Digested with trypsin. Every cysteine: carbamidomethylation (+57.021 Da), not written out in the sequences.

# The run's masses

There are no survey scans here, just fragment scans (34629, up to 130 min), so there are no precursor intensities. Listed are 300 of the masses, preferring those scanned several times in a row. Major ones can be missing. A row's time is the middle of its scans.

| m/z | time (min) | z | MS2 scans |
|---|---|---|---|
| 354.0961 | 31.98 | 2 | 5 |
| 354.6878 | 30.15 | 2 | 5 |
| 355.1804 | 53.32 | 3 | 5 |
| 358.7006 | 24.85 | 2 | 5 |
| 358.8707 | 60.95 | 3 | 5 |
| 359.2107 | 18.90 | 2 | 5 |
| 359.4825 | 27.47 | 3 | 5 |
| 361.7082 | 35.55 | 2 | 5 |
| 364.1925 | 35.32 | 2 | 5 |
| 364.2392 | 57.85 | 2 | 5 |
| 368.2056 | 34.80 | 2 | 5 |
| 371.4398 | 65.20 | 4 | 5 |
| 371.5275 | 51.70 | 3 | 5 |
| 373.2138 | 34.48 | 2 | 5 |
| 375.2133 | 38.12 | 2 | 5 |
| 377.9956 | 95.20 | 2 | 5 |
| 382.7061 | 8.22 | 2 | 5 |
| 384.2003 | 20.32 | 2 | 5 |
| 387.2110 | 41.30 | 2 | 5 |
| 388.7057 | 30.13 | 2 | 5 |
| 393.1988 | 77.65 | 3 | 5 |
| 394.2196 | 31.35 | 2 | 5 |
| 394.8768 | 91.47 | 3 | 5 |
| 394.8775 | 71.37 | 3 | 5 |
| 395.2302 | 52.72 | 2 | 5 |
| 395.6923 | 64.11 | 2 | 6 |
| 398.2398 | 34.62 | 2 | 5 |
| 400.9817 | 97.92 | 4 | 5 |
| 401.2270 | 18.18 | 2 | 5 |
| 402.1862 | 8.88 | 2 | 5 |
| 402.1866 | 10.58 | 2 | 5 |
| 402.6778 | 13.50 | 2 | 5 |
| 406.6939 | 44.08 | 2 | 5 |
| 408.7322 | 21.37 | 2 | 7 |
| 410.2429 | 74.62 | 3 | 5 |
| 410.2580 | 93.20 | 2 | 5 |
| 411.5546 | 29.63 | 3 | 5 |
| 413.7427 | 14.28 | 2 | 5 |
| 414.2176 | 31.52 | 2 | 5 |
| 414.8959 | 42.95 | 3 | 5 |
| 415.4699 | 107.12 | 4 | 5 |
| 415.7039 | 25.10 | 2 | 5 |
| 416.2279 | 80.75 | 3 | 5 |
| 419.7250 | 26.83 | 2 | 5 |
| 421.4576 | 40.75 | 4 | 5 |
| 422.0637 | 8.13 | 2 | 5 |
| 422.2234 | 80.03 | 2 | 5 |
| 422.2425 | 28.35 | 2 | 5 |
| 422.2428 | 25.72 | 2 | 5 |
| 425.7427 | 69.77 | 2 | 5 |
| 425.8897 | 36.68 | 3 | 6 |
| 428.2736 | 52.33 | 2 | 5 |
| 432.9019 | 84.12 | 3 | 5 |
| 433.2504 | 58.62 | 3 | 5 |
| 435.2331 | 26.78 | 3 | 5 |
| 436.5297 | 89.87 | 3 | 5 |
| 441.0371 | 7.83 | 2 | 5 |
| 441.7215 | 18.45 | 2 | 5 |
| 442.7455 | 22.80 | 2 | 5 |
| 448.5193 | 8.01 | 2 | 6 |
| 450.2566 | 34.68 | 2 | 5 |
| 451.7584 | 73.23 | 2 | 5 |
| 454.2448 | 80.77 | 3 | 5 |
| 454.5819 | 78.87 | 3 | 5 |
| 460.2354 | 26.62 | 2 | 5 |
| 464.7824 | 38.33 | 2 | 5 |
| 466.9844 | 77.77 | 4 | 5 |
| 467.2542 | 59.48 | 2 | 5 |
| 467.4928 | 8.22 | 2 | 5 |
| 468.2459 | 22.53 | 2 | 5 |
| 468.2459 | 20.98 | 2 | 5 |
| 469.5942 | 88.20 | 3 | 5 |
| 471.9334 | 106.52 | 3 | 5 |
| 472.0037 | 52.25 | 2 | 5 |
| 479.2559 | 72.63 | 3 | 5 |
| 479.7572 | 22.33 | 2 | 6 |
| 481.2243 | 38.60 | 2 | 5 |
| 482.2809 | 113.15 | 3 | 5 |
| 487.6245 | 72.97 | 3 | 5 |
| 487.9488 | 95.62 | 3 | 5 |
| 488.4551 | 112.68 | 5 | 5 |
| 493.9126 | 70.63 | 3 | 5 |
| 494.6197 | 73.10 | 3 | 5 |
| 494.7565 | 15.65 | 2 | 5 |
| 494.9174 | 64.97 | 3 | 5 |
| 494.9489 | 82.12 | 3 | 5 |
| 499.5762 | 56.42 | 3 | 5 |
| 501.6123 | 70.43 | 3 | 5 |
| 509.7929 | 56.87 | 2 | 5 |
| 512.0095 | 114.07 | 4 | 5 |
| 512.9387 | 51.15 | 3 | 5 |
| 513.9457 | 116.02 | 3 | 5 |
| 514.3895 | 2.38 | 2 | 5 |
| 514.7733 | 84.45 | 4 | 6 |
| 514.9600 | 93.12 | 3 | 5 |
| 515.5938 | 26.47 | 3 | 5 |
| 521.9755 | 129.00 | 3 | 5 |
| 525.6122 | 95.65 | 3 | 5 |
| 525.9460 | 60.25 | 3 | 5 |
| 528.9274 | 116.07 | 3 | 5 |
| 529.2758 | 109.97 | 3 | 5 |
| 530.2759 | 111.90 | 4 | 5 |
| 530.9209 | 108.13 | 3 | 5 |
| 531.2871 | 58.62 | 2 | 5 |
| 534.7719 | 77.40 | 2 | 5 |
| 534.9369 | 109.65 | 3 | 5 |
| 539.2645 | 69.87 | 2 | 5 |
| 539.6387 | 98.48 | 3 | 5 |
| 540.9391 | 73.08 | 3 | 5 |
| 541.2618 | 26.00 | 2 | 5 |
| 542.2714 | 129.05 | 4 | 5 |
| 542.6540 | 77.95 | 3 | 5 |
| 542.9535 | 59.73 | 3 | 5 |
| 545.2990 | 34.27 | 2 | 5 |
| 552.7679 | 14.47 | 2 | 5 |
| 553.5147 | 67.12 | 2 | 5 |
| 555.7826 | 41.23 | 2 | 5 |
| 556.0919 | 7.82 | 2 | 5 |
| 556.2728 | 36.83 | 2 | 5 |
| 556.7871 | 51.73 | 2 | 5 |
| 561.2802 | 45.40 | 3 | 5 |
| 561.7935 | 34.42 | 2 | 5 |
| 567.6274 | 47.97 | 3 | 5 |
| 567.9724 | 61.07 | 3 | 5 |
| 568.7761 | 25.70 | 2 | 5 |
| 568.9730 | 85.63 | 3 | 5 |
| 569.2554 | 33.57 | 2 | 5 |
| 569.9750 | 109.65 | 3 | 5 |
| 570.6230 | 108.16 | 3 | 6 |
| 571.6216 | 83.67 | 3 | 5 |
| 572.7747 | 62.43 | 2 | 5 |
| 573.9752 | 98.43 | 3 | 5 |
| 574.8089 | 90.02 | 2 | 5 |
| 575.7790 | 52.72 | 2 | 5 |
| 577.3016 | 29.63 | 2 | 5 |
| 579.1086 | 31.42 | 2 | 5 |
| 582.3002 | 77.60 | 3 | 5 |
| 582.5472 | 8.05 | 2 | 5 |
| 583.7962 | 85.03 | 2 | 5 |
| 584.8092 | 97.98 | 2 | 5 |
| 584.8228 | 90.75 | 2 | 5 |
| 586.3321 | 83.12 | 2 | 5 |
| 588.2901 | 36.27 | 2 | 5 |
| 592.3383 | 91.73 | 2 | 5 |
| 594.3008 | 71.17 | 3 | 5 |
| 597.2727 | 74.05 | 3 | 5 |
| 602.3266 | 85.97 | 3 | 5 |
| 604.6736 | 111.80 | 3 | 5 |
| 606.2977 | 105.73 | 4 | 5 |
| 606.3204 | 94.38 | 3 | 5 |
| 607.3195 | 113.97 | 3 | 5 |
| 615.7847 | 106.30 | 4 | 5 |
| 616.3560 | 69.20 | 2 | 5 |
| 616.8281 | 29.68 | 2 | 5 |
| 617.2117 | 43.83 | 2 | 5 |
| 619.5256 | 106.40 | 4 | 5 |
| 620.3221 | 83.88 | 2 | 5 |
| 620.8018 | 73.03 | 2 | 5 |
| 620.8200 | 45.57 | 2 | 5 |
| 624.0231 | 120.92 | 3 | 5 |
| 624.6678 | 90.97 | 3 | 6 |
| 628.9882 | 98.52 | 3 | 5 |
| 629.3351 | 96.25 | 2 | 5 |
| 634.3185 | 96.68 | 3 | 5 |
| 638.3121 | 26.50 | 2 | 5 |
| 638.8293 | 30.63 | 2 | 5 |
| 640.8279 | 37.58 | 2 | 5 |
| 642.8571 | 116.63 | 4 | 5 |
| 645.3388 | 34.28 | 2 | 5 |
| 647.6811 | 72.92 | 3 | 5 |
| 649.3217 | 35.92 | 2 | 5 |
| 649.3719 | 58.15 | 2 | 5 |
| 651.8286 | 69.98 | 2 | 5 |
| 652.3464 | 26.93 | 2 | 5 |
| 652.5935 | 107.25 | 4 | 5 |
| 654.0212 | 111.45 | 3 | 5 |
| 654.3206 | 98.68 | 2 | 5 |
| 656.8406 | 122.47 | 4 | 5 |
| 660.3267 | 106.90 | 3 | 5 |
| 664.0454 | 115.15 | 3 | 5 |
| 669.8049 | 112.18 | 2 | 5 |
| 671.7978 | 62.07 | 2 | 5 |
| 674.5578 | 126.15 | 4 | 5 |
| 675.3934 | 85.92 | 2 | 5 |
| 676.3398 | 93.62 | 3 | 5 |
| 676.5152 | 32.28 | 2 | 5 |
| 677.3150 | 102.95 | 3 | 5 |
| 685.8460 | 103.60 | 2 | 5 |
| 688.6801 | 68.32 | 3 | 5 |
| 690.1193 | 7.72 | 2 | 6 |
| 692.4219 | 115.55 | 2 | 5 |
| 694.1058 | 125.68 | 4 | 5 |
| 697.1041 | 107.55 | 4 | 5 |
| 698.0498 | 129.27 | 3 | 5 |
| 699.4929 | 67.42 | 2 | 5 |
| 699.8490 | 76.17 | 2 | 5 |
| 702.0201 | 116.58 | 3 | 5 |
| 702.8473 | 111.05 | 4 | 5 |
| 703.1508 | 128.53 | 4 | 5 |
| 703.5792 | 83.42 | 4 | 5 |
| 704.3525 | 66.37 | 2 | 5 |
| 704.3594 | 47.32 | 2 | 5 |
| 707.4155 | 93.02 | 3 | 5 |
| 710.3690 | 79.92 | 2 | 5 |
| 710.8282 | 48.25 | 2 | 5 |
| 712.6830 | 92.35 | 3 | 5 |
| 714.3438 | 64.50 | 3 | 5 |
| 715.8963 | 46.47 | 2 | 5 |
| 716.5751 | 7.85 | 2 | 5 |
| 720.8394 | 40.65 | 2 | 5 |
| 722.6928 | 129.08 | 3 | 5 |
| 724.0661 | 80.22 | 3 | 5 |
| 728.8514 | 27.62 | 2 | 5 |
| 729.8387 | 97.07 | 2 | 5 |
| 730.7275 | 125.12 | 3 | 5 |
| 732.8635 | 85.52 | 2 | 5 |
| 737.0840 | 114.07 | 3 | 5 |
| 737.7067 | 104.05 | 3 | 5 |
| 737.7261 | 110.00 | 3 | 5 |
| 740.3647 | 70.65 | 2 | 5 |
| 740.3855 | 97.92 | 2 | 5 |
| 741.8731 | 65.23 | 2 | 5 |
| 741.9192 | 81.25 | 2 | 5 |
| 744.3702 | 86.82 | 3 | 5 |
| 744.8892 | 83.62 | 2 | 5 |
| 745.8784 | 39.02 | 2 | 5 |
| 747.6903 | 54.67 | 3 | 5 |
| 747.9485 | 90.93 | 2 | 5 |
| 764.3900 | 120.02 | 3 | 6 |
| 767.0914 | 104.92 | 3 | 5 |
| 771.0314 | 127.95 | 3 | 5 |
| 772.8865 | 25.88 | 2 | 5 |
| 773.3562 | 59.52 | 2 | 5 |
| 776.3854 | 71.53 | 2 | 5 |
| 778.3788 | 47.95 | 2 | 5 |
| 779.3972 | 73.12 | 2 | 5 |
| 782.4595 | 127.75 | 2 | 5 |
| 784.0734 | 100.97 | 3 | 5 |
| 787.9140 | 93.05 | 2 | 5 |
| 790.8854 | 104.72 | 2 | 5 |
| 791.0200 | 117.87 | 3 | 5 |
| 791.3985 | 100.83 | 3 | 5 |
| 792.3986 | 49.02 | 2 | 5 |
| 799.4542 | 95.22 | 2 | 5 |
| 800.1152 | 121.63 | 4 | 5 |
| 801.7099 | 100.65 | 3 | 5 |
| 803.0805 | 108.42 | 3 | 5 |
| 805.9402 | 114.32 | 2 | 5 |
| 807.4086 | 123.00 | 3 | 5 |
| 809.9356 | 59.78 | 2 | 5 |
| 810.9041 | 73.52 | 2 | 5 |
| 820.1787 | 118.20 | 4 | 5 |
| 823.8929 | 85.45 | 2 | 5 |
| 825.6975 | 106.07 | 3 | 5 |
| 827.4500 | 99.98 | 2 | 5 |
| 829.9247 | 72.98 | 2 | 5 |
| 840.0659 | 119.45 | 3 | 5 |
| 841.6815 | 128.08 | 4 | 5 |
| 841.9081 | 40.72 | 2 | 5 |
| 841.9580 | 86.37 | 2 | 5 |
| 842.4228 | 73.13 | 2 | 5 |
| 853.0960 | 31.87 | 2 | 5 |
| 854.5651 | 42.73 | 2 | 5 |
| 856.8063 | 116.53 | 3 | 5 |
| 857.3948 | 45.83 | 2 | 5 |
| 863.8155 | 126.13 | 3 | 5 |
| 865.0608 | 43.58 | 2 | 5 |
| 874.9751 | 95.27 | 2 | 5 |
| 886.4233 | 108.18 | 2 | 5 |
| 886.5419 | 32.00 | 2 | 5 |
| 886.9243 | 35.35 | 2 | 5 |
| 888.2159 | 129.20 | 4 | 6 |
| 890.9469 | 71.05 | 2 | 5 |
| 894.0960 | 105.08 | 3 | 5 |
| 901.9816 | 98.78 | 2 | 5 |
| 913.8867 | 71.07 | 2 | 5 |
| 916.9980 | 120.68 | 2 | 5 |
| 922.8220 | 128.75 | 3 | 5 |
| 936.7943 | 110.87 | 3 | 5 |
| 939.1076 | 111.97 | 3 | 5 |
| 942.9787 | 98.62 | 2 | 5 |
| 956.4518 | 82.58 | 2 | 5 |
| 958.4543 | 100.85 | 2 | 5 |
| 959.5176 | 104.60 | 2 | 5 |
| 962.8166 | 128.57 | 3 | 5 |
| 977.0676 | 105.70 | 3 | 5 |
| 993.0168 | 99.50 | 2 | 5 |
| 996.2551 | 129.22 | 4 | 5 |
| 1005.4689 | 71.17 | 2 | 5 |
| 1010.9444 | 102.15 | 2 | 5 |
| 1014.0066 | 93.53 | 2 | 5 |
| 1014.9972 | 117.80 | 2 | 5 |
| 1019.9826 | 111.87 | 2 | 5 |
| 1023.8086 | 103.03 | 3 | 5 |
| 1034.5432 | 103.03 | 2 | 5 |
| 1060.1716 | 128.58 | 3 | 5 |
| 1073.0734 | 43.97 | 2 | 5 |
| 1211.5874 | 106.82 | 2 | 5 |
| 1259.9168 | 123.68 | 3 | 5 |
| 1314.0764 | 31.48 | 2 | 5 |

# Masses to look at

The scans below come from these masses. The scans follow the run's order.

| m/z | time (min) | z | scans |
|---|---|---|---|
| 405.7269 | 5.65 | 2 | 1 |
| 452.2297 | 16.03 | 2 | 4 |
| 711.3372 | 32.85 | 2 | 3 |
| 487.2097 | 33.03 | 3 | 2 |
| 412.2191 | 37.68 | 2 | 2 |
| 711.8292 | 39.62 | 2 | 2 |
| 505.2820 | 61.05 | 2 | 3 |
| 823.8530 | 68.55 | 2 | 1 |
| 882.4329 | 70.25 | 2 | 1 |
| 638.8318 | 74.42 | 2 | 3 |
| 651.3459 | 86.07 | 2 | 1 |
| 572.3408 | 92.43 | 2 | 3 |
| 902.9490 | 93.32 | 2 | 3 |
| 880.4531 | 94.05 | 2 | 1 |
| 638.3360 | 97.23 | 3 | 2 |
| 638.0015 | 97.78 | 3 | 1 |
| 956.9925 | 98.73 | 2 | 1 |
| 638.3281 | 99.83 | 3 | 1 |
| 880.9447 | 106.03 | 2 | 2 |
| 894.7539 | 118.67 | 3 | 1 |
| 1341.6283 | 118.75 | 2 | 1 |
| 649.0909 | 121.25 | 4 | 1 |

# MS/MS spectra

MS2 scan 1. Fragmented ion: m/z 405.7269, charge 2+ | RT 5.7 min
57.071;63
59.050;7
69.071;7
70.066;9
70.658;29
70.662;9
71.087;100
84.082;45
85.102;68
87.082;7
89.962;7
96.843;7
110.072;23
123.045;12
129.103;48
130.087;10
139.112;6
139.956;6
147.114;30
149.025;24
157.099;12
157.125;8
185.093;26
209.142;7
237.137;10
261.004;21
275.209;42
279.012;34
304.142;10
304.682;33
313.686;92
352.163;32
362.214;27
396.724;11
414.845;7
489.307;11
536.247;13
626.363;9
Fragment annotation: 147.114 = y1 +K; 275.209 = y2 +K; 489.307 = y4 +VD; 626.363 = y5 +H; 313.686 = y5 2+; 362.214 = y6 2+ +P; 185.093 = b2 +SP; 536.247 = b5 +HVD; 129.103 = y1-H2O; 130.087 = y1-NH3; 304.682 = y5-H2O 2+; 304.142 = b3-H2O; 157.099 = a2; 396.724 = p-H2O 2+; 352.163 = int. HVD; 70.066 = immonium P; 84.082 = immonium K-NH3; 110.072 = immonium H
Proposed peptide: SPHVDKK
Assignment confidence: 99%
Other contenders: nothing close

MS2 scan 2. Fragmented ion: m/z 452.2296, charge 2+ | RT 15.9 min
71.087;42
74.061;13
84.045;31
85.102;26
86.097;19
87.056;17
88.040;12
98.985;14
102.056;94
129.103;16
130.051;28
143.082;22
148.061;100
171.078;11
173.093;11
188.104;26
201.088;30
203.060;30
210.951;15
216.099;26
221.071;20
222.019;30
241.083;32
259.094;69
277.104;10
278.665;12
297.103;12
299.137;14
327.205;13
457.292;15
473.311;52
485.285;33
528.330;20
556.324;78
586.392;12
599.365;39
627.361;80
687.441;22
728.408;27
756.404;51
Fragment annotation: 148.061 = y1 +E; 277.104 = y2 +E; 485.285 = b5; 556.324 = b6 +A; 278.665 = b6 2+; 627.361 = b7 +A; 756.404 = b8 +E; 130.051 = y1-H2O; 259.094 = y2-H2O; 457.292 = a5; 528.330 = a6; 599.365 = a7; 728.408 = a8; 74.061 = immonium T; 84.045 = immonium E-H2O; 102.056 = immonium E
Proposed peptide: RGTAVAAEE
Assignment confidence: 99%
Other contenders: nothing close

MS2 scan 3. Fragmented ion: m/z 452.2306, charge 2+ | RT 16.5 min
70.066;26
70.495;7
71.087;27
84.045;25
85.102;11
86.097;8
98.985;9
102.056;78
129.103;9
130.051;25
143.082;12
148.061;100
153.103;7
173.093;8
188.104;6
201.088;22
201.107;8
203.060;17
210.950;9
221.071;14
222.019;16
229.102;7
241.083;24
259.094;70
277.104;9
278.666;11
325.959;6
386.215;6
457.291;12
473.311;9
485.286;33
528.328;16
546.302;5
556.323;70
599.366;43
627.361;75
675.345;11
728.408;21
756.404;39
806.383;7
Same precursor as scan 2. Recurring here: that scan's b5, b6, b6 2+, b7, b8, y1 and y2.
Fragment annotation: 148.061 = y1 +E; 277.104 = y2 +E; 386.215 = b4; 485.286 = b5 +V; 556.323 = b6 +A; 278.666 = b6 2+; 627.361 = b7 +A; 756.404 = b8 +E; 130.051 = y1-H2O; 259.094 = y2-H2O; 457.291 = a5; 528.328 = a6; 599.366 = a7; 728.408 = a8; 143.082 = int. AA; 173.093 = int. TA; 201.088 = int. AE; 84.045 = immonium E-H2O; 102.056 = immonium E
Proposed peptide: RGTAVAAEE
Assignment confidence: 99%
Other contenders: nothing close

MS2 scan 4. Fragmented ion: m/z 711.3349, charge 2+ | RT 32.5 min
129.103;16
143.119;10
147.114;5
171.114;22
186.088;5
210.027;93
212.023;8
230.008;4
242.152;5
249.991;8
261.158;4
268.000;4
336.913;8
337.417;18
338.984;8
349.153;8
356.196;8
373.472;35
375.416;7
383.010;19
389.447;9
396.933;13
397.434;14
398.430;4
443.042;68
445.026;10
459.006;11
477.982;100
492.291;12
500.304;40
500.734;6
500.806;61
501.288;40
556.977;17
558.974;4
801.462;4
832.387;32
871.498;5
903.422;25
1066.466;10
Fragment annotation: 147.114 = y1 +K; 832.387 = y8; 903.422 = y9 +A; 171.114 = b2 +VA; 242.152 = b3 +A; 356.196 = b4 +N; 129.103 = y1-H2O; 143.119 = a2
Proposed peptide: VAANYAGNDEAAQK
Assignment confidence: 90%
Other contenders: nothing close

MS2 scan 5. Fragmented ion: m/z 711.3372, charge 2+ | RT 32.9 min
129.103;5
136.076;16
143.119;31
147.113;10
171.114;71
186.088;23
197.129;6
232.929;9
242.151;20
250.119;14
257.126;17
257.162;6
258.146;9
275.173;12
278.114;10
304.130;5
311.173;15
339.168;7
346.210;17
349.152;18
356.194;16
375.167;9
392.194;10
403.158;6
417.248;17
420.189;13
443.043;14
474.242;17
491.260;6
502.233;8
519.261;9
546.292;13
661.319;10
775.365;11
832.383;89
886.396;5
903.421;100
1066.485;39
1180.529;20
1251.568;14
The same precursor as scan 4 and at about the same time. Shared peaks include scan 4's b2, b3, b4, y1, y8 and y9.
Fragment annotation: 147.113 = y1 +K; 275.173 = y2 +Q; 346.210 = y3 +A; 417.248 = y4 +A; 546.292 = y5 +E; 661.319 = y6 +D; 775.365 = y7 +N; 832.383 = y8 +G; 903.421 = y9 +A; 1066.485 = y10 +Y; 1180.529 = y11 +N; 1251.568 = y12 +A; 171.114 = b2 +VA; 242.151 = b3 +A; 356.194 = b4 +N; 519.261 = b5 +Y; 129.103 = y1-H2O; 257.162 = y2-H2O; 258.146 = y2-NH3; 886.396 = y9-NH3; 339.168 = b4-NH3; 502.233 = b5-NH3; 143.119 = a2; 491.260 = a5; 186.088 = int. AN; 250.119 = int. NY-CO; 257.126 = int. AAN; 278.114 = int. NY; 349.152 = int. ANY; 420.189 = int. AANY; 136.076 = immonium Y
Proposed peptide: VAANYAGNDEAAQK
Assignment confidence: 99%
Other contenders: nothing close

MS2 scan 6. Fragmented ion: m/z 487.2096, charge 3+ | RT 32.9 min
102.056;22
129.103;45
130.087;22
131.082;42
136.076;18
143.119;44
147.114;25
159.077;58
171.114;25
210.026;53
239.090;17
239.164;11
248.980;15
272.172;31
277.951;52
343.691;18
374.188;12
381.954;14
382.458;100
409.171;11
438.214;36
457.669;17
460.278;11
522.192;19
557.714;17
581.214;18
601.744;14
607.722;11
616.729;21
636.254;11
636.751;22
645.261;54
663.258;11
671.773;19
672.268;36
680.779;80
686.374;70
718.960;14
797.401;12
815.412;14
Fragment annotation: 147.114 = y1 +K; 645.261 = y12 2+; 680.779 = y13 2+ +A; 171.114 = b2 +VA; 129.103 = y1-H2O; 130.087 = y1-NH3; 636.254 = y12-H2O 2+; 636.751 = y12-NH3 2+; 671.773 = y13-H2O 2+; 672.268 = y13-NH3 2+; 143.119 = a2; 102.056 = immonium E; 136.076 = immonium Y
Proposed peptide: VAANYAGNDEAAQK and a calcium ion in place of two protons (+37.947 Da), position not fixed by the fragments
Assignment confidence: 35%
Other contenders: other - 65%

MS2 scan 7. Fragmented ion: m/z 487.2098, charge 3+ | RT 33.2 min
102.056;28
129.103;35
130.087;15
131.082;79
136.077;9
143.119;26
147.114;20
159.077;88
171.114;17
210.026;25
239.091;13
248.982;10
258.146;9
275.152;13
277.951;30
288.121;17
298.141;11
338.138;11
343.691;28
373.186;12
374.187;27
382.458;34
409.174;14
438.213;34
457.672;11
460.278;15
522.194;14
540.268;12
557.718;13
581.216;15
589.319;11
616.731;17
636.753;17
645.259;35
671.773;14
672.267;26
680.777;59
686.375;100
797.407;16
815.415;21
Fragment annotation: 147.114 = y1 +K; 645.259 = y12 2+; 680.777 = y13 2+ +A; 171.114 = b2 +VA; 129.103 = y1-H2O; 130.087 = y1-NH3; 258.146 = y2-NH3; 636.753 = y12-NH3 2+; 671.773 = y13-H2O 2+; 672.267 = y13-NH3 2+; 143.119 = a2; 102.056 = immonium E; 136.077 = immonium Y
Proposed peptide: VAANYAGNDEAAQK with a calcium ion in place of two protons (+37.947 Da) (unlocalised)
Assignment confidence: 40%
Other contenders: other - 60%

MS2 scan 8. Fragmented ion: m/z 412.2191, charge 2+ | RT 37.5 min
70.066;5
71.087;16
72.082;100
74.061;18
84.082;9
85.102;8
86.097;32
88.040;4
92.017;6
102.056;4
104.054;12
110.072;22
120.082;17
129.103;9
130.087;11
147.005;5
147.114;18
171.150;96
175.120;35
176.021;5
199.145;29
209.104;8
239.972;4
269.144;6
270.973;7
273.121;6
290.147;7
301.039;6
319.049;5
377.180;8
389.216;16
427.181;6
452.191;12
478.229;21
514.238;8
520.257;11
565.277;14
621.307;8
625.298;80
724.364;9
Fragment annotation: 175.120 = y1 +R; 290.147 = y2 +D; 377.180 = y3 +S; 478.229 = y4 +T; 625.298 = y5 +F; 724.364 = y6 +V; 199.145 = b2 +VV; 273.121 = y2-NH3; 171.150 = a2; 72.082 = immonium V; 74.061 = immonium T; 88.040 = immonium D; 120.082 = immonium F
Proposed peptide: VVFTSDR
Assignment confidence: 99%
Other contenders: nothing close

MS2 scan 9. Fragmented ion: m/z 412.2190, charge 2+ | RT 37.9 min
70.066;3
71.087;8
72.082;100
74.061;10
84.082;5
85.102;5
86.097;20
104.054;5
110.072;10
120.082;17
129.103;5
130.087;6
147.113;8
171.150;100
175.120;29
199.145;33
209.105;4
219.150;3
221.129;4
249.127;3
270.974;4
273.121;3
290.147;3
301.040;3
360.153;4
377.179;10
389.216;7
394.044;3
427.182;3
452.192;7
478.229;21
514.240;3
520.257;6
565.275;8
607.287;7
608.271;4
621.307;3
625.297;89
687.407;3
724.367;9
Same precursor as scan 8 and at about the same time. Recurring here: scan 8's b2, y1, y2, y3, y4, y5 and y6.
Fragment annotation: 175.120 = y1 +R; 290.147 = y2 +D; 377.179 = y3 +S; 478.229 = y4 +T; 625.297 = y5 +F; 724.367 = y6 +V; 199.145 = b2 +VV; 273.121 = y2-NH3; 360.153 = y3-NH3; 607.287 = y5-H2O; 608.271 = y5-NH3; 171.150 = a2; 221.129 = int. FT-CO; 249.127 = int. FT; 72.082 = immonium V; 74.061 = immonium T; 120.082 = immonium F
Proposed peptide: VVFTSDR
Assignment confidence: 99%
Other contenders: nothing close

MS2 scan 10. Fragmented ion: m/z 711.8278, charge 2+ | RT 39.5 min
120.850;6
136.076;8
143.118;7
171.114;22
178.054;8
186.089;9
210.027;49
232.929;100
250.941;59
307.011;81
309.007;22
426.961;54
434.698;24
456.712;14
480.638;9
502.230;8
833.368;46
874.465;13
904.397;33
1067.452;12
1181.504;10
Against scan 5, the neutral mass is about 0.98 Da heavier. The peaks in common include scan 5's b2. Shifted by that mass: scan 5's y8 to 833.368, y9 to 904.397, y10 to 1067.452, y11 to 1181.504.
Fragment annotation: 833.368 = y8; 904.397 = y9 +A; 1067.452 = y10 +Y; 1181.504 = y11 +N; 171.114 = b2 +VA; 502.230 = b5-NH3; 143.118 = a2; 136.076 = immonium Y
Proposed peptide: VAANYAGN[+0.9840]DEAAQK
Assignment confidence: 75%
Other contenders: VAANYAGNDEAAQ[+0.9840]K - 5%; other - 20%

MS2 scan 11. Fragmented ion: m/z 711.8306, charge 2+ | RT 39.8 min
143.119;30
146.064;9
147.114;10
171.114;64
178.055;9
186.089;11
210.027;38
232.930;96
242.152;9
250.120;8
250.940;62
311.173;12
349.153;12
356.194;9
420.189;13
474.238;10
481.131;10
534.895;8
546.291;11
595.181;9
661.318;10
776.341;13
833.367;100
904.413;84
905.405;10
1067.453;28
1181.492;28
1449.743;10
Against scan 5, this peptide measures about 0.99 Da heavier. Shared peaks include that scan's b2, b3, b4, y1, y5 and y6. Shifted by that mass: that scan's y7 to 776.341, y8 to 833.367, y9 to 904.413, y10 to 1067.453, y11 to 1181.492.
Fragment annotation: 147.114 = y1 +K; 546.291 = y5; 661.318 = y6 +D; 776.341 = y7 +N[+0.9840]; 833.367 = y8 +G; 904.413 = y9 +A; 1067.453 = y10 +Y; 1181.492 = y11 +N; 171.114 = b2 +VA; 242.152 = b3 +A; 356.194 = b4 +N; 143.119 = a2; 186.089 = int. AN; 349.153 = int. ANY; 420.189 = int. AANY
Proposed peptide: VAANYAGN[+0.9840]DEAAQK
Assignment confidence: 98%
Other contenders: nothing close

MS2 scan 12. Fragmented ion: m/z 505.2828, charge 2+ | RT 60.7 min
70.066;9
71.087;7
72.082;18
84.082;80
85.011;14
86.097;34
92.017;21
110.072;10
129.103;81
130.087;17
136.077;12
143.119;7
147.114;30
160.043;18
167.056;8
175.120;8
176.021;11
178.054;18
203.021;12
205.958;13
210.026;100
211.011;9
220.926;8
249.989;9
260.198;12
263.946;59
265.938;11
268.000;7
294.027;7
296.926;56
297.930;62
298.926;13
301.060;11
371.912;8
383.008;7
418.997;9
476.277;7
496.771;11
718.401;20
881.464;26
Fragment annotation: 147.114 = y1 +K; 260.198 = y2 +L; 476.277 = y4 +SE; 718.401 = y6 +LE; 881.464 = y7 +Y; 129.103 = y1-H2O; 130.087 = y1-NH3; 496.771 = p-NH3 2+; 84.082 = immonium K-NH3; 86.097 = immonium L/I; 136.077 = immonium Y
Proposed peptide: KYLESELK
Assignment confidence: 99%
Other contenders: nothing close

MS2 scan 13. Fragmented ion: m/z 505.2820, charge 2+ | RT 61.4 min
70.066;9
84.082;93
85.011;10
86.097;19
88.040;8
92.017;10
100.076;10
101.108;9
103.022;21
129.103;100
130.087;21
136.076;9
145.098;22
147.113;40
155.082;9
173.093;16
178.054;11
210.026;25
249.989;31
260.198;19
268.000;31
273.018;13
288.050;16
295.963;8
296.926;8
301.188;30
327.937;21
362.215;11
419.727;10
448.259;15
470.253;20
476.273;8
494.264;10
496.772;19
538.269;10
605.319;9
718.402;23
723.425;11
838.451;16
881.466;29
Same precursor as scan 12. Shared peaks include scan 12's y1, y2, y4, y6 and y7.
Fragment annotation: 147.113 = y1 +K; 260.198 = y2 +L; 476.273 = y4 +SE; 605.319 = y5 +E; 718.402 = y6 +L; 881.466 = y7 +Y; 129.103 = y1-H2O; 130.087 = y1-NH3; 101.108 = a1; 496.772 = p-NH3 2+; 84.082 = immonium K-NH3; 86.097 = immonium L/I; 136.076 = immonium Y
Proposed peptide: KYLESELK
Assignment confidence: 99%
Other contenders: nothing close
Further peaks fit a co-eluting peptide: ATDFKFPGK/2 at m/z 505.77, with 173.093 = b2; 301.188 = y3; 448.259 = y4; 723.425 = y6; 838.451 = y7

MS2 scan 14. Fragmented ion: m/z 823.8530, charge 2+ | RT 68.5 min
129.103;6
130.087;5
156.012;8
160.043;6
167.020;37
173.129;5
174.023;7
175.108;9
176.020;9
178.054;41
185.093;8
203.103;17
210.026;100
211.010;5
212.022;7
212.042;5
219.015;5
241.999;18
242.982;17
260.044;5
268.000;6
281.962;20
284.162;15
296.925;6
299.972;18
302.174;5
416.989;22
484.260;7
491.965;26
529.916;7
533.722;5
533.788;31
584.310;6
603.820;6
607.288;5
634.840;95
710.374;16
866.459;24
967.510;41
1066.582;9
Fragment annotation: nothing assigned
Proposed peptide: no reliable match

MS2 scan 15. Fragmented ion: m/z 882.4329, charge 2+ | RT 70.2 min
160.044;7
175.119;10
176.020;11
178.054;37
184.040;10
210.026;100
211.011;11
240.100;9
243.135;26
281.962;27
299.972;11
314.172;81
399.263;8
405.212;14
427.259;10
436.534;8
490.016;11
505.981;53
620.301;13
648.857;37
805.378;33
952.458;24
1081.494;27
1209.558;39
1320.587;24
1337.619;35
Fragment annotation: 405.212 = y4; 620.301 = y6 +SQ; 805.378 = y8 +NA; 952.458 = y9 +F; 1081.494 = y10 +E; 1209.558 = y11 +Q; 1337.619 = y12 +Q; 243.135 = b2 +LE; 314.172 = b3 +A; 427.259 = b4 +I; 1320.587 = y12-NH3; 399.263 = a4
Proposed peptide: LEAIQQEFNASQSGNK
Assignment confidence: 99%
Other contenders: nothing close

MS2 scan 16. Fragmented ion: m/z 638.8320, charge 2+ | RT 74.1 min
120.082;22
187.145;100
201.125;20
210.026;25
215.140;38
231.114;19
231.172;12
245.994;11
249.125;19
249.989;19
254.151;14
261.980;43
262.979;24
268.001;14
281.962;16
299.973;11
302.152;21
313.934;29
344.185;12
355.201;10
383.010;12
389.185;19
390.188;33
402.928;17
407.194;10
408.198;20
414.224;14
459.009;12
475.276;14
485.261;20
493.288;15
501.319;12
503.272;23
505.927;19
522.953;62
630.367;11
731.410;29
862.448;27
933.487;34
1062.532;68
Fragment annotation: 501.319 = y4; 630.367 = y5 +E; 731.410 = y6 +T; 862.448 = y7 +M; 933.487 = y8 +A; 1062.532 = y9 +E; 215.140 = b2 +TI; 344.185 = b3 +E; 187.145 = a2
Proposed peptide: TIEAMTEVVQR
Assignment confidence: 99%
Other contenders: nothing close

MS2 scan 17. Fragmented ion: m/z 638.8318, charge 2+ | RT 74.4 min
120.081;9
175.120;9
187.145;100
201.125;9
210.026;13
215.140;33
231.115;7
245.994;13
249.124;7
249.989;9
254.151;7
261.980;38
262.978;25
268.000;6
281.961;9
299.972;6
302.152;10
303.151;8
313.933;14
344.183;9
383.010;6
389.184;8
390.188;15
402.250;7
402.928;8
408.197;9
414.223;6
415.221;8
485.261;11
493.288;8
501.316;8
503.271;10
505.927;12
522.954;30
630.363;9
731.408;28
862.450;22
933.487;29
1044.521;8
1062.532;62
The same precursor as scan 16 and at about the same time. Shared peaks include scan 16's b2, b3, y4, y5, y6, y7, y8 and y9.
Fragment annotation: 175.120 = y1 +R; 402.250 = y3 +VQ; 501.316 = y4 +V; 630.363 = y5 +E; 731.408 = y6 +T; 862.450 = y7 +M; 933.487 = y8 +A; 1062.532 = y9 +E; 215.140 = b2 +TI; 344.183 = b3 +E; 415.221 = b4 +A; 1044.521 = y9-H2O; 187.145 = a2
Proposed peptide: TIEAMTEVVQR
Assignment confidence: 99%
Other contenders: nothing close

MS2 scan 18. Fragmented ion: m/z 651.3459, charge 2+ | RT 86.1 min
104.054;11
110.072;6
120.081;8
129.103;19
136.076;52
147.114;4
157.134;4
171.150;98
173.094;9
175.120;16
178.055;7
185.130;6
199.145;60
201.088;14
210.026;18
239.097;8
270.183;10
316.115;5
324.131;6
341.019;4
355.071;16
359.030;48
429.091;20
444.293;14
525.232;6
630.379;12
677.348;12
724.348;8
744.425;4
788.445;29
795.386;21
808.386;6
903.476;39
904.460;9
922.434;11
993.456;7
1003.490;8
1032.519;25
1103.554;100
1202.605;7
Fragment annotation: 175.120 = y1 +R; 444.293 = y4 +GLV; 630.379 = y5 +W; 788.445 = y7 +GT; 903.476 = y8 +D; 1032.519 = y9 +E; 1103.554 = y10 +A; 199.145 = b2 +VV; 270.183 = b3 +A; 171.150 = a2; 173.094 = int. AE-CO; 201.088 = int. AE; 316.115 = int. AED
Proposed peptide: VVAEDGTWGLVR
Assignment confidence: 99%
Other contenders: nothing close
Further peaks fit a co-eluting peptide: EGHVVMAAYANMSDEAKK/3 at m/z 650.97, with 147.114 = y1; 324.131 = b3; 677.348 = y6; 724.348 = b7; 795.386 = b8; 808.386 = y7; 922.434 = y8

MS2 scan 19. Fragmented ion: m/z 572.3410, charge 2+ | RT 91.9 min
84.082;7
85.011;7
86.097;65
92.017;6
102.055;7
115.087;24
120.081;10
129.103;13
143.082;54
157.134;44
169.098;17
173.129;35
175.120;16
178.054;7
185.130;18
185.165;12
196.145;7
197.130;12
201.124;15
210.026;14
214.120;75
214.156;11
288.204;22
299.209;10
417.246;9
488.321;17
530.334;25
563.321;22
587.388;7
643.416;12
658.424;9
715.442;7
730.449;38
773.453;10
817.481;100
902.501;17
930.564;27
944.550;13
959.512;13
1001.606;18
Fragment annotation: 175.120 = y1 +R; 288.204 = y2 +I; 417.246 = y3 +E; 530.334 = y4 +I; 643.416 = y5 +I; 730.449 = y6 +S; 817.481 = y7 +S; 930.564 = y8 +L; 1001.606 = y9 +A; 143.082 = b2 +AA; 214.120 = b3 +A; 115.087 = a2; 157.134 = int. AL-CO; 173.129 = int. LS-CO; 185.130 = int. AL; 201.124 = int. LS; 86.097 = immonium L/I; 102.055 = immonium E
Proposed peptide: AAALSSIIEIR
Assignment confidence: 99%
Other contenders: nothing close

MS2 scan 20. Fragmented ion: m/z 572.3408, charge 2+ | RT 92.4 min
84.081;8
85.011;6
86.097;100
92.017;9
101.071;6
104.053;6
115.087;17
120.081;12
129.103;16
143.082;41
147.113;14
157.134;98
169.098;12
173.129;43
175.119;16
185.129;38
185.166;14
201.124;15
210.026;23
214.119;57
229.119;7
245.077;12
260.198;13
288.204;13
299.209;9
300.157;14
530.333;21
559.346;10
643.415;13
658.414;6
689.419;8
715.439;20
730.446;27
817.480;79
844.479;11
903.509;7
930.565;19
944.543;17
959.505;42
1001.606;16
The same precursor as scan 19. The peaks in common include scan 19's y1, y2, y4, y5, y6, y7, y8 and y9.
Fragment annotation: 175.119 = y1 +R; 288.204 = y2 +I; 530.333 = y4 +IE; 643.415 = y5 +I; 730.446 = y6 +S; 817.480 = y7 +S; 930.565 = y8 +L; 1001.606 = y9 +A; 143.082 = b2 +AA; 214.119 = b3 +A; 115.087 = a2; 157.134 = int. AL-CO; 173.129 = int. LS-CO; 185.129 = int. AL; 201.124 = int. LS; 86.097 = immonium L/I
Proposed peptide: AAALSSIIEIR
Assignment confidence: 99%
Other contenders: nothing close

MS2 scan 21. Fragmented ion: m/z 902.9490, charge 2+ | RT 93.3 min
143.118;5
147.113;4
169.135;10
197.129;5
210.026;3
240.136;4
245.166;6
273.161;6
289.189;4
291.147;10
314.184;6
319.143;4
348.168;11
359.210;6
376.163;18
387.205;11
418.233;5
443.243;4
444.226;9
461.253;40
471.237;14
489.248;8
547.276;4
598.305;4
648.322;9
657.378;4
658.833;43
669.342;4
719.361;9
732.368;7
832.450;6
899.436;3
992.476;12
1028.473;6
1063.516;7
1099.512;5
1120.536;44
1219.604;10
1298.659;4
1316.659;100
Fragment annotation: 147.113 = y1 +K; 289.189 = y3 +AA; 418.233 = y4 +E; 547.276 = y5 +E; 648.322 = y6 +T; 719.361 = y7 +A; 832.450 = y8 +L; 992.476 = y9 +C; 1063.516 = y10 +A; 1120.536 = y11 +G; 1219.604 = y12 +V; 1316.659 = y13 +P; 658.833 = y13 2+; 732.368 = y14 2+ +F; 489.248 = b6; 1298.659 = y13-H2O; 471.237 = b6-H2O; 143.118 = a2; 461.253 = a6; 169.135 = int. PV-CO; 197.129 = int. PV; 319.143 = int. GGGF; 598.305 = int. PVGACL
Proposed peptide: GIGGGFPVGACLATEEAAK
Assignment confidence: 99%
Other contenders: nothing close

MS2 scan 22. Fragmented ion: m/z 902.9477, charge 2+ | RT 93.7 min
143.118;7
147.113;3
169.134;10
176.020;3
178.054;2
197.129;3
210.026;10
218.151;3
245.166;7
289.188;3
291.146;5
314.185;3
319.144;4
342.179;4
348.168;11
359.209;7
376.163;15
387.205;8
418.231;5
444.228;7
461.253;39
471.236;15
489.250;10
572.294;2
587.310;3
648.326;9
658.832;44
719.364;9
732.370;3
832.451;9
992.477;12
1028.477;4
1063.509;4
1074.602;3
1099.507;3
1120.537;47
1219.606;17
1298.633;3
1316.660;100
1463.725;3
Same precursor as scan 21 and at about the same time. Recurring here: that scan's y8, y9, y10, y11, y12, y13, y13 2+ and y14 2+.
Fragment annotation: 147.113 = y1 +K; 218.151 = y2 +A; 289.188 = y3 +A; 418.231 = y4 +E; 648.326 = y6 +TE; 719.364 = y7 +A; 832.451 = y8 +L; 992.477 = y9 +C; 1063.509 = y10 +A; 1120.537 = y11 +G; 1219.606 = y12 +V; 1316.660 = y13 +P; 658.832 = y13 2+; 1463.725 = y14 +F; 732.370 = y14 2+; 342.179 = b5; 489.250 = b6 +F; 1298.633 = y13-H2O; 471.236 = b6-H2O; 143.118 = a2; 314.185 = a5; 461.253 = a6; 169.134 = int. PV-CO; 197.129 = int. PV; 319.144 = int. GGGF
Proposed peptide: GIGGGFPVGACLATEEAAK
Assignment confidence: 99%
Other contenders: nothing close

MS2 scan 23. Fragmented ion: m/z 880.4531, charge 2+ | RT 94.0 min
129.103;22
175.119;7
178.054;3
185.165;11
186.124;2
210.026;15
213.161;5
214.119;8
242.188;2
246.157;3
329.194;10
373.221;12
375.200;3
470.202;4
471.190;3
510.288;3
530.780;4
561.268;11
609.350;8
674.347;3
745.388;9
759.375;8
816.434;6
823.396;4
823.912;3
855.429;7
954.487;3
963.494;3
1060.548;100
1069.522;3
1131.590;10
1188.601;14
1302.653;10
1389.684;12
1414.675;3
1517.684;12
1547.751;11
Fragment annotation: 175.119 = y1 +R; 246.157 = y2 +A; 375.200 = y3 +E; 561.268 = y5 +AD; 674.347 = y6 +I; 745.388 = y7 +A; 816.434 = y8 +A; 963.494 = y9 +F; 1060.548 = y10 +P; 530.780 = y10 2+; 1131.590 = y11 +A; 1188.601 = y12 +G; 1302.653 = y13 +N; 1389.684 = y14 +S; 1547.751 = y16 +GT; 213.161 = b2 +VI; 185.165 = a2; 242.188 = a3
Proposed peptide: VIGTSNGAPFAAIADEAR
Assignment confidence: 99%
Other contenders: nothing close

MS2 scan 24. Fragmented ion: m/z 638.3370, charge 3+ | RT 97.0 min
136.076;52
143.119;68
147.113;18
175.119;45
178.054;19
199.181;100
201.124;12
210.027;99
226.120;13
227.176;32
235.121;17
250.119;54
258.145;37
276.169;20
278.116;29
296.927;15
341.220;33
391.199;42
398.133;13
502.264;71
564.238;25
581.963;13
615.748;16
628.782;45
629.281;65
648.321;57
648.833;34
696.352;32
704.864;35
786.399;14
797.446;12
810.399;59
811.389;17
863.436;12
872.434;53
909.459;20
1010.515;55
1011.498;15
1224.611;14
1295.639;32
Fragment annotation: 175.119 = y1 +R; 276.169 = y2 +T; 502.264 = y4 +PE; 696.352 = y6 +GH; 810.399 = y7 +N; 909.459 = y8 +V; 1010.515 = y9 +T; 1224.611 = y11 +DV; 1295.639 = y12 +A; 648.321 = y12 2+; 704.864 = y13 2+ +L; 786.399 = y14 2+ +Y; 227.176 = b2 +LL; 341.220 = b3 +N; 199.181 = a2; 201.124 = int. VT; 235.121 = int. HP; 250.119 = int. NY-CO; 278.116 = int. NY; 391.199 = int. LNY; 136.076 = immonium Y
Proposed peptide: LLNYLADVTVNGHPETR with an M+1 precursor
Assignment confidence: 99%
Other contenders: nothing close

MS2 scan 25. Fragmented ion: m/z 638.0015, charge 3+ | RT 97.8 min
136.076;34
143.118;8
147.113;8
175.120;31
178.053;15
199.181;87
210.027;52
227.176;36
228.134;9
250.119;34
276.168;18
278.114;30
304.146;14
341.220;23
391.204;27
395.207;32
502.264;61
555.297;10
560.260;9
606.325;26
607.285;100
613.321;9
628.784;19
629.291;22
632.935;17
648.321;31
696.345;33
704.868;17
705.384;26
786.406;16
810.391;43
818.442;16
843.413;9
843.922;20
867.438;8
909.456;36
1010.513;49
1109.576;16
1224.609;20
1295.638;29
Fragment annotation: 175.120 = y1 +R; 276.168 = y2 +T; 502.264 = y4 +PE; 696.345 = y6 +GH; 810.391 = y7 +N; 909.456 = y8 +V; 1010.513 = y9 +T; 1109.576 = y10 +V; 555.297 = y10 2+; 1224.609 = y11 +D; 1295.638 = y12 +A; 648.321 = y12 2+; 704.868 = y13 2+ +L; 786.406 = y14 2+ +Y; 843.413 = y15 2+ +N; 227.176 = b2 +LL; 341.220 = b3 +N; 199.181 = a2; 228.134 = int. LN; 250.119 = int. NY-CO; 278.114 = int. NY; 136.076 = immonium Y
Proposed peptide: LLNYLADVTVNGHPETR
Assignment confidence: 99%
Other contenders: nothing close

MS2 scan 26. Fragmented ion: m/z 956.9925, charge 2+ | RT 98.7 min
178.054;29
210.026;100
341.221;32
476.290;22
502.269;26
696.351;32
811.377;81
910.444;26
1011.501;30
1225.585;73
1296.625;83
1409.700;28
Compared with scan 25, the neutral mass is about 0.99 Da heavier. Recurring here: that scan's b3, y4 and y6. Shifted by that mass: scan 25's y7 to 811.377, y8 to 910.444, y9 to 1011.501, y11 to 1225.585, y12 to 1296.625.
Fragment annotation: 502.269 = y4; 696.351 = y6 +GH; 811.377 = y7 +N[+0.9840]; 910.444 = y8 +V; 1011.501 = y9 +T; 1225.585 = y11 +DV; 1296.625 = y12 +A; 1409.700 = y13 +L; 341.221 = b3 +LLN
Proposed peptide: LLNYLADVTVN[+0.9840]GHPETR
Assignment confidence: 99%
Other contenders: nothing close

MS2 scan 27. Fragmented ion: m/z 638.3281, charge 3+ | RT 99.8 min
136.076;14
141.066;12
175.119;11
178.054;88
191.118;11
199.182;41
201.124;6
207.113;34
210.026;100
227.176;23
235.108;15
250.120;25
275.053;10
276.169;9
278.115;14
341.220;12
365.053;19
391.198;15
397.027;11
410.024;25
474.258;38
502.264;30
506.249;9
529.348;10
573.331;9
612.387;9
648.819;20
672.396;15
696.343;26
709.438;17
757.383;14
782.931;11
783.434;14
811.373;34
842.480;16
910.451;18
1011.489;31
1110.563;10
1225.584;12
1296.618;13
The same neutral mass as scan 26, in a different charge state. The peaks in common include that scan's b3, y4, y6, y7, y8, y9, y11 and y12.
Fragment annotation: 175.119 = y1 +R; 276.169 = y2 +T; 502.264 = y4 +PE; 696.343 = y6 +GH; 811.373 = y7 +N[+0.9840]; 910.451 = y8 +V; 1011.489 = y9 +T; 506.249 = y9 2+; 1110.563 = y10 +V; 1225.584 = y11 +D; 1296.618 = y12 +A; 648.819 = y12 2+; 227.176 = b2 +LL; 341.220 = b3 +N; 199.182 = a2; 391.198 = int. LNY; 136.076 = immonium Y
Proposed peptide: LLNYLADVTVN[+0.9840]GHPETR
Assignment confidence: 99%
Other contenders: nothing close

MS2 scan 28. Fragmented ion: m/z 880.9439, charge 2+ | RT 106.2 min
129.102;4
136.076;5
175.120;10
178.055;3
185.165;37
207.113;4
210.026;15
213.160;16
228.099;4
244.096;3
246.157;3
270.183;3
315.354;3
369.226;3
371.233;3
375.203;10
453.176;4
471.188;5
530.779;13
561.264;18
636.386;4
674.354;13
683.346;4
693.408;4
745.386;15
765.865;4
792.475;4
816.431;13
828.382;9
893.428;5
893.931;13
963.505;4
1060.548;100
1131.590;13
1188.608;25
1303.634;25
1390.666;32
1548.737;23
Against scan 23, the neutral mass is about 0.98 Da heavier. Recurring here: scan 23's y6, y7, y8, y9, y10, y10 2+, y11 and y12. Shifted by that mass: that scan's y13 to 1303.634, y14 to 1390.666, y16 to 1548.737.
Fragment annotation: 175.120 = y1 +R; 246.157 = y2 +A; 375.203 = y3 +E; 561.264 = y5 +AD; 674.354 = y6 +I; 745.386 = y7 +A; 816.431 = y8 +A; 963.505 = y9 +F; 1060.548 = y10 +P; 530.779 = y10 2+; 1131.590 = y11 +A; 1188.608 = y12 +G; 1303.634 = y13 +N[+0.9840]; 1390.666 = y14 +S; 1548.737 = y16 +GT; 213.160 = b2 +VI; 270.183 = b3 +G; 371.233 = b4 +T; 765.865 = y16-H2O 2+; 683.346 = b8-H2O; 185.165 = a2; 244.096 = int. N[+0.9840]GA
Proposed peptide: VIGTSN[+0.9840]GAPFAAIADEAR
Assignment confidence: 99%
Other contenders: nothing close

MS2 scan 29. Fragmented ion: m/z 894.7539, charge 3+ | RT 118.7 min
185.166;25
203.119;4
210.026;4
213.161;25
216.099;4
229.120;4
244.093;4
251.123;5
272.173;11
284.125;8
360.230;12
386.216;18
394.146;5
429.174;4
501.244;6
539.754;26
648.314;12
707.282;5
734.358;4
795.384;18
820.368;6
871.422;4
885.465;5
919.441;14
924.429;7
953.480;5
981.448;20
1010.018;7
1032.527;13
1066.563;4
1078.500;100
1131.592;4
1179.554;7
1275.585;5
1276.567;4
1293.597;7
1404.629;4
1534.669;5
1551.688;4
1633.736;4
Fragment annotation: 272.173 = y2 +PR; 386.216 = y3 +N; 501.244 = y4 +D; 251.123 = y4 2+; 648.314 = y5 +F; 795.384 = y6 +F; 924.429 = y7 +E; 981.448 = y8 +G; 1078.500 = y9 +P; 539.754 = y9 2+; 1179.554 = y10 +T; 1293.597 = y11 +N; 1551.688 = y13 +EE; 213.161 = b2 +VI; 360.230 = b3 +F; 734.358 = b6 +MDQ; 919.441 = b8 +GQ; 1032.527 = b9 +I; 1131.592 = b10 +V; 1275.585 = y11-H2O; 1276.567 = y11-NH3; 1404.629 = y12-H2O; 1633.736 = y14-NH3; 185.166 = a2; 216.099 = int. NT; 229.120 = int. VE; 244.093 = int. DQ; 284.125 = int. PGE; 394.146 = int. FMD; 429.174 = int. DQGQ
Proposed peptide: VIFMDQGQIVEENTPGEFFDNPR
Assignment confidence: 99%
Other contenders: nothing close

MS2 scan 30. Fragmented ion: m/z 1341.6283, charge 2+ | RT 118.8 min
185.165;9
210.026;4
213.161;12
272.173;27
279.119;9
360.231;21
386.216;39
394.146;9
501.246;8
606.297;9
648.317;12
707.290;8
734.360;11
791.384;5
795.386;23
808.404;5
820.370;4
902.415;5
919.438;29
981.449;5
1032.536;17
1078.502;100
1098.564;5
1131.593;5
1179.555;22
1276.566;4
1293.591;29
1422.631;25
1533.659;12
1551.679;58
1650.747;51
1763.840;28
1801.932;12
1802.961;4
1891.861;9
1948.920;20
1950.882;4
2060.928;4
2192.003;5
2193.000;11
Same neutral mass as scan 29, at another charge and at about the same time. Shared peaks include that scan's y4, y5, y6, y8, y9, y10, y11 and y13.
Fragment annotation: 272.173 = y2 +PR; 386.216 = y3 +N; 501.246 = y4 +D; 648.317 = y5 +F; 795.386 = y6 +F; 981.449 = y8 +GE; 1078.502 = y9 +P; 1179.555 = y10 +T; 1293.591 = y11 +N; 1422.631 = y12 +E; 1551.679 = y13 +E; 1650.747 = y14 +V; 1763.840 = y15 +I; 1948.920 = y17 +GQ; 2192.003 = y19 +DQ; 213.161 = b2 +VI; 360.231 = b3 +F; 606.297 = b5 +MD; 734.360 = b6 +Q; 791.384 = b7 +G; 919.438 = b8 +Q; 1032.536 = b9 +I; 1131.593 = b10 +V; 1276.566 = y11-NH3; 1533.659 = y13-H2O; 902.415 = b8-NH3; 185.165 = a2; 279.119 = int. FM; 394.146 = int. FMD; 2193.000 = y19 iso1
Proposed peptide: VIFMDQGQIVEENTPGEFFDNPR
Assignment confidence: 99%
Other contenders: nothing close

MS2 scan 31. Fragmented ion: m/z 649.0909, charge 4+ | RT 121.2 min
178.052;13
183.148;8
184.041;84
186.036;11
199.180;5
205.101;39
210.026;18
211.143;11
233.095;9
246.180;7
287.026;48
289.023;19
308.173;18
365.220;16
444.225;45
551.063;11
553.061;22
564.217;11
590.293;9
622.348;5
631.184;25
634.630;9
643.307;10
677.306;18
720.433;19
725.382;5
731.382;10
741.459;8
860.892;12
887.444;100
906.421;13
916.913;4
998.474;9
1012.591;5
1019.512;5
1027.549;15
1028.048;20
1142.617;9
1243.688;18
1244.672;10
Fragment annotation: 246.180 = y2 +VK; 720.433 = y6; 1142.617 = y9 +MYK; 1243.688 = y10 +T; 622.348 = y10 2+; 1027.549 = y18 2+; 233.095 = b2 +TM; 205.101 = a2; 1028.048 = y18 2+ iso1
Proposed peptide: TMAVHPTAAEELVTMYKPTYLVK
Assignment confidence: 90%
Other contenders: nothing close

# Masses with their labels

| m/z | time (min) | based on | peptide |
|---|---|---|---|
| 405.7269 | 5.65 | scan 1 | SPHVDKK |
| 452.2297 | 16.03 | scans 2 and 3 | RGTAVAAEE |
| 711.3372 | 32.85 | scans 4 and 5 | VAANYAGNDEAAQK |
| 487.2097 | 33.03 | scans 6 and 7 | VAANYAGNDEAAQK with a calcium ion in place of two protons (+37.947 Da) (unlocalised) (only a guess) |
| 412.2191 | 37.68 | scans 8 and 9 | VVFTSDR |
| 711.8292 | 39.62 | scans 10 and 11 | VAANYAGN[+0.9840]DEAAQK |
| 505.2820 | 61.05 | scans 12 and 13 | KYLESELK |
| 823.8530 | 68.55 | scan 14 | no label |
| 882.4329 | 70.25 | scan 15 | LEAIQQEFNASQSGNK |
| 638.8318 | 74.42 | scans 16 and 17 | TIEAMTEVVQR |
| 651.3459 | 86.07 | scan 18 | VVAEDGTWGLVR |
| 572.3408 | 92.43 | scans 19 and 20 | AAALSSIIEIR |
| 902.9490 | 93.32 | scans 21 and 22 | GIGGGFPVGACLATEEAAK |
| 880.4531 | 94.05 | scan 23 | VIGTSNGAPFAAIADEAR |
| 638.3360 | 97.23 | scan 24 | LLNYLADVTVNGHPETR with an M+1 precursor |
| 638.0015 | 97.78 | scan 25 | LLNYLADVTVNGHPETR |
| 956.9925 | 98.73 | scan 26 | LLNYLADVTVN[+0.9840]GHPETR |
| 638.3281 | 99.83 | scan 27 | LLNYLADVTVN[+0.9840]GHPETR |
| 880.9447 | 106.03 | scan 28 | VIGTSN[+0.9840]GAPFAAIADEAR |
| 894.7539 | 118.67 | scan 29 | VIFMDQGQIVEENTPGEFFDNPR |
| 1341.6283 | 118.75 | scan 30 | VIFMDQGQIVEENTPGEFFDNPR |
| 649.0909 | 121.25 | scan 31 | TMAVHPTAAEELVTMYKPTYLVK |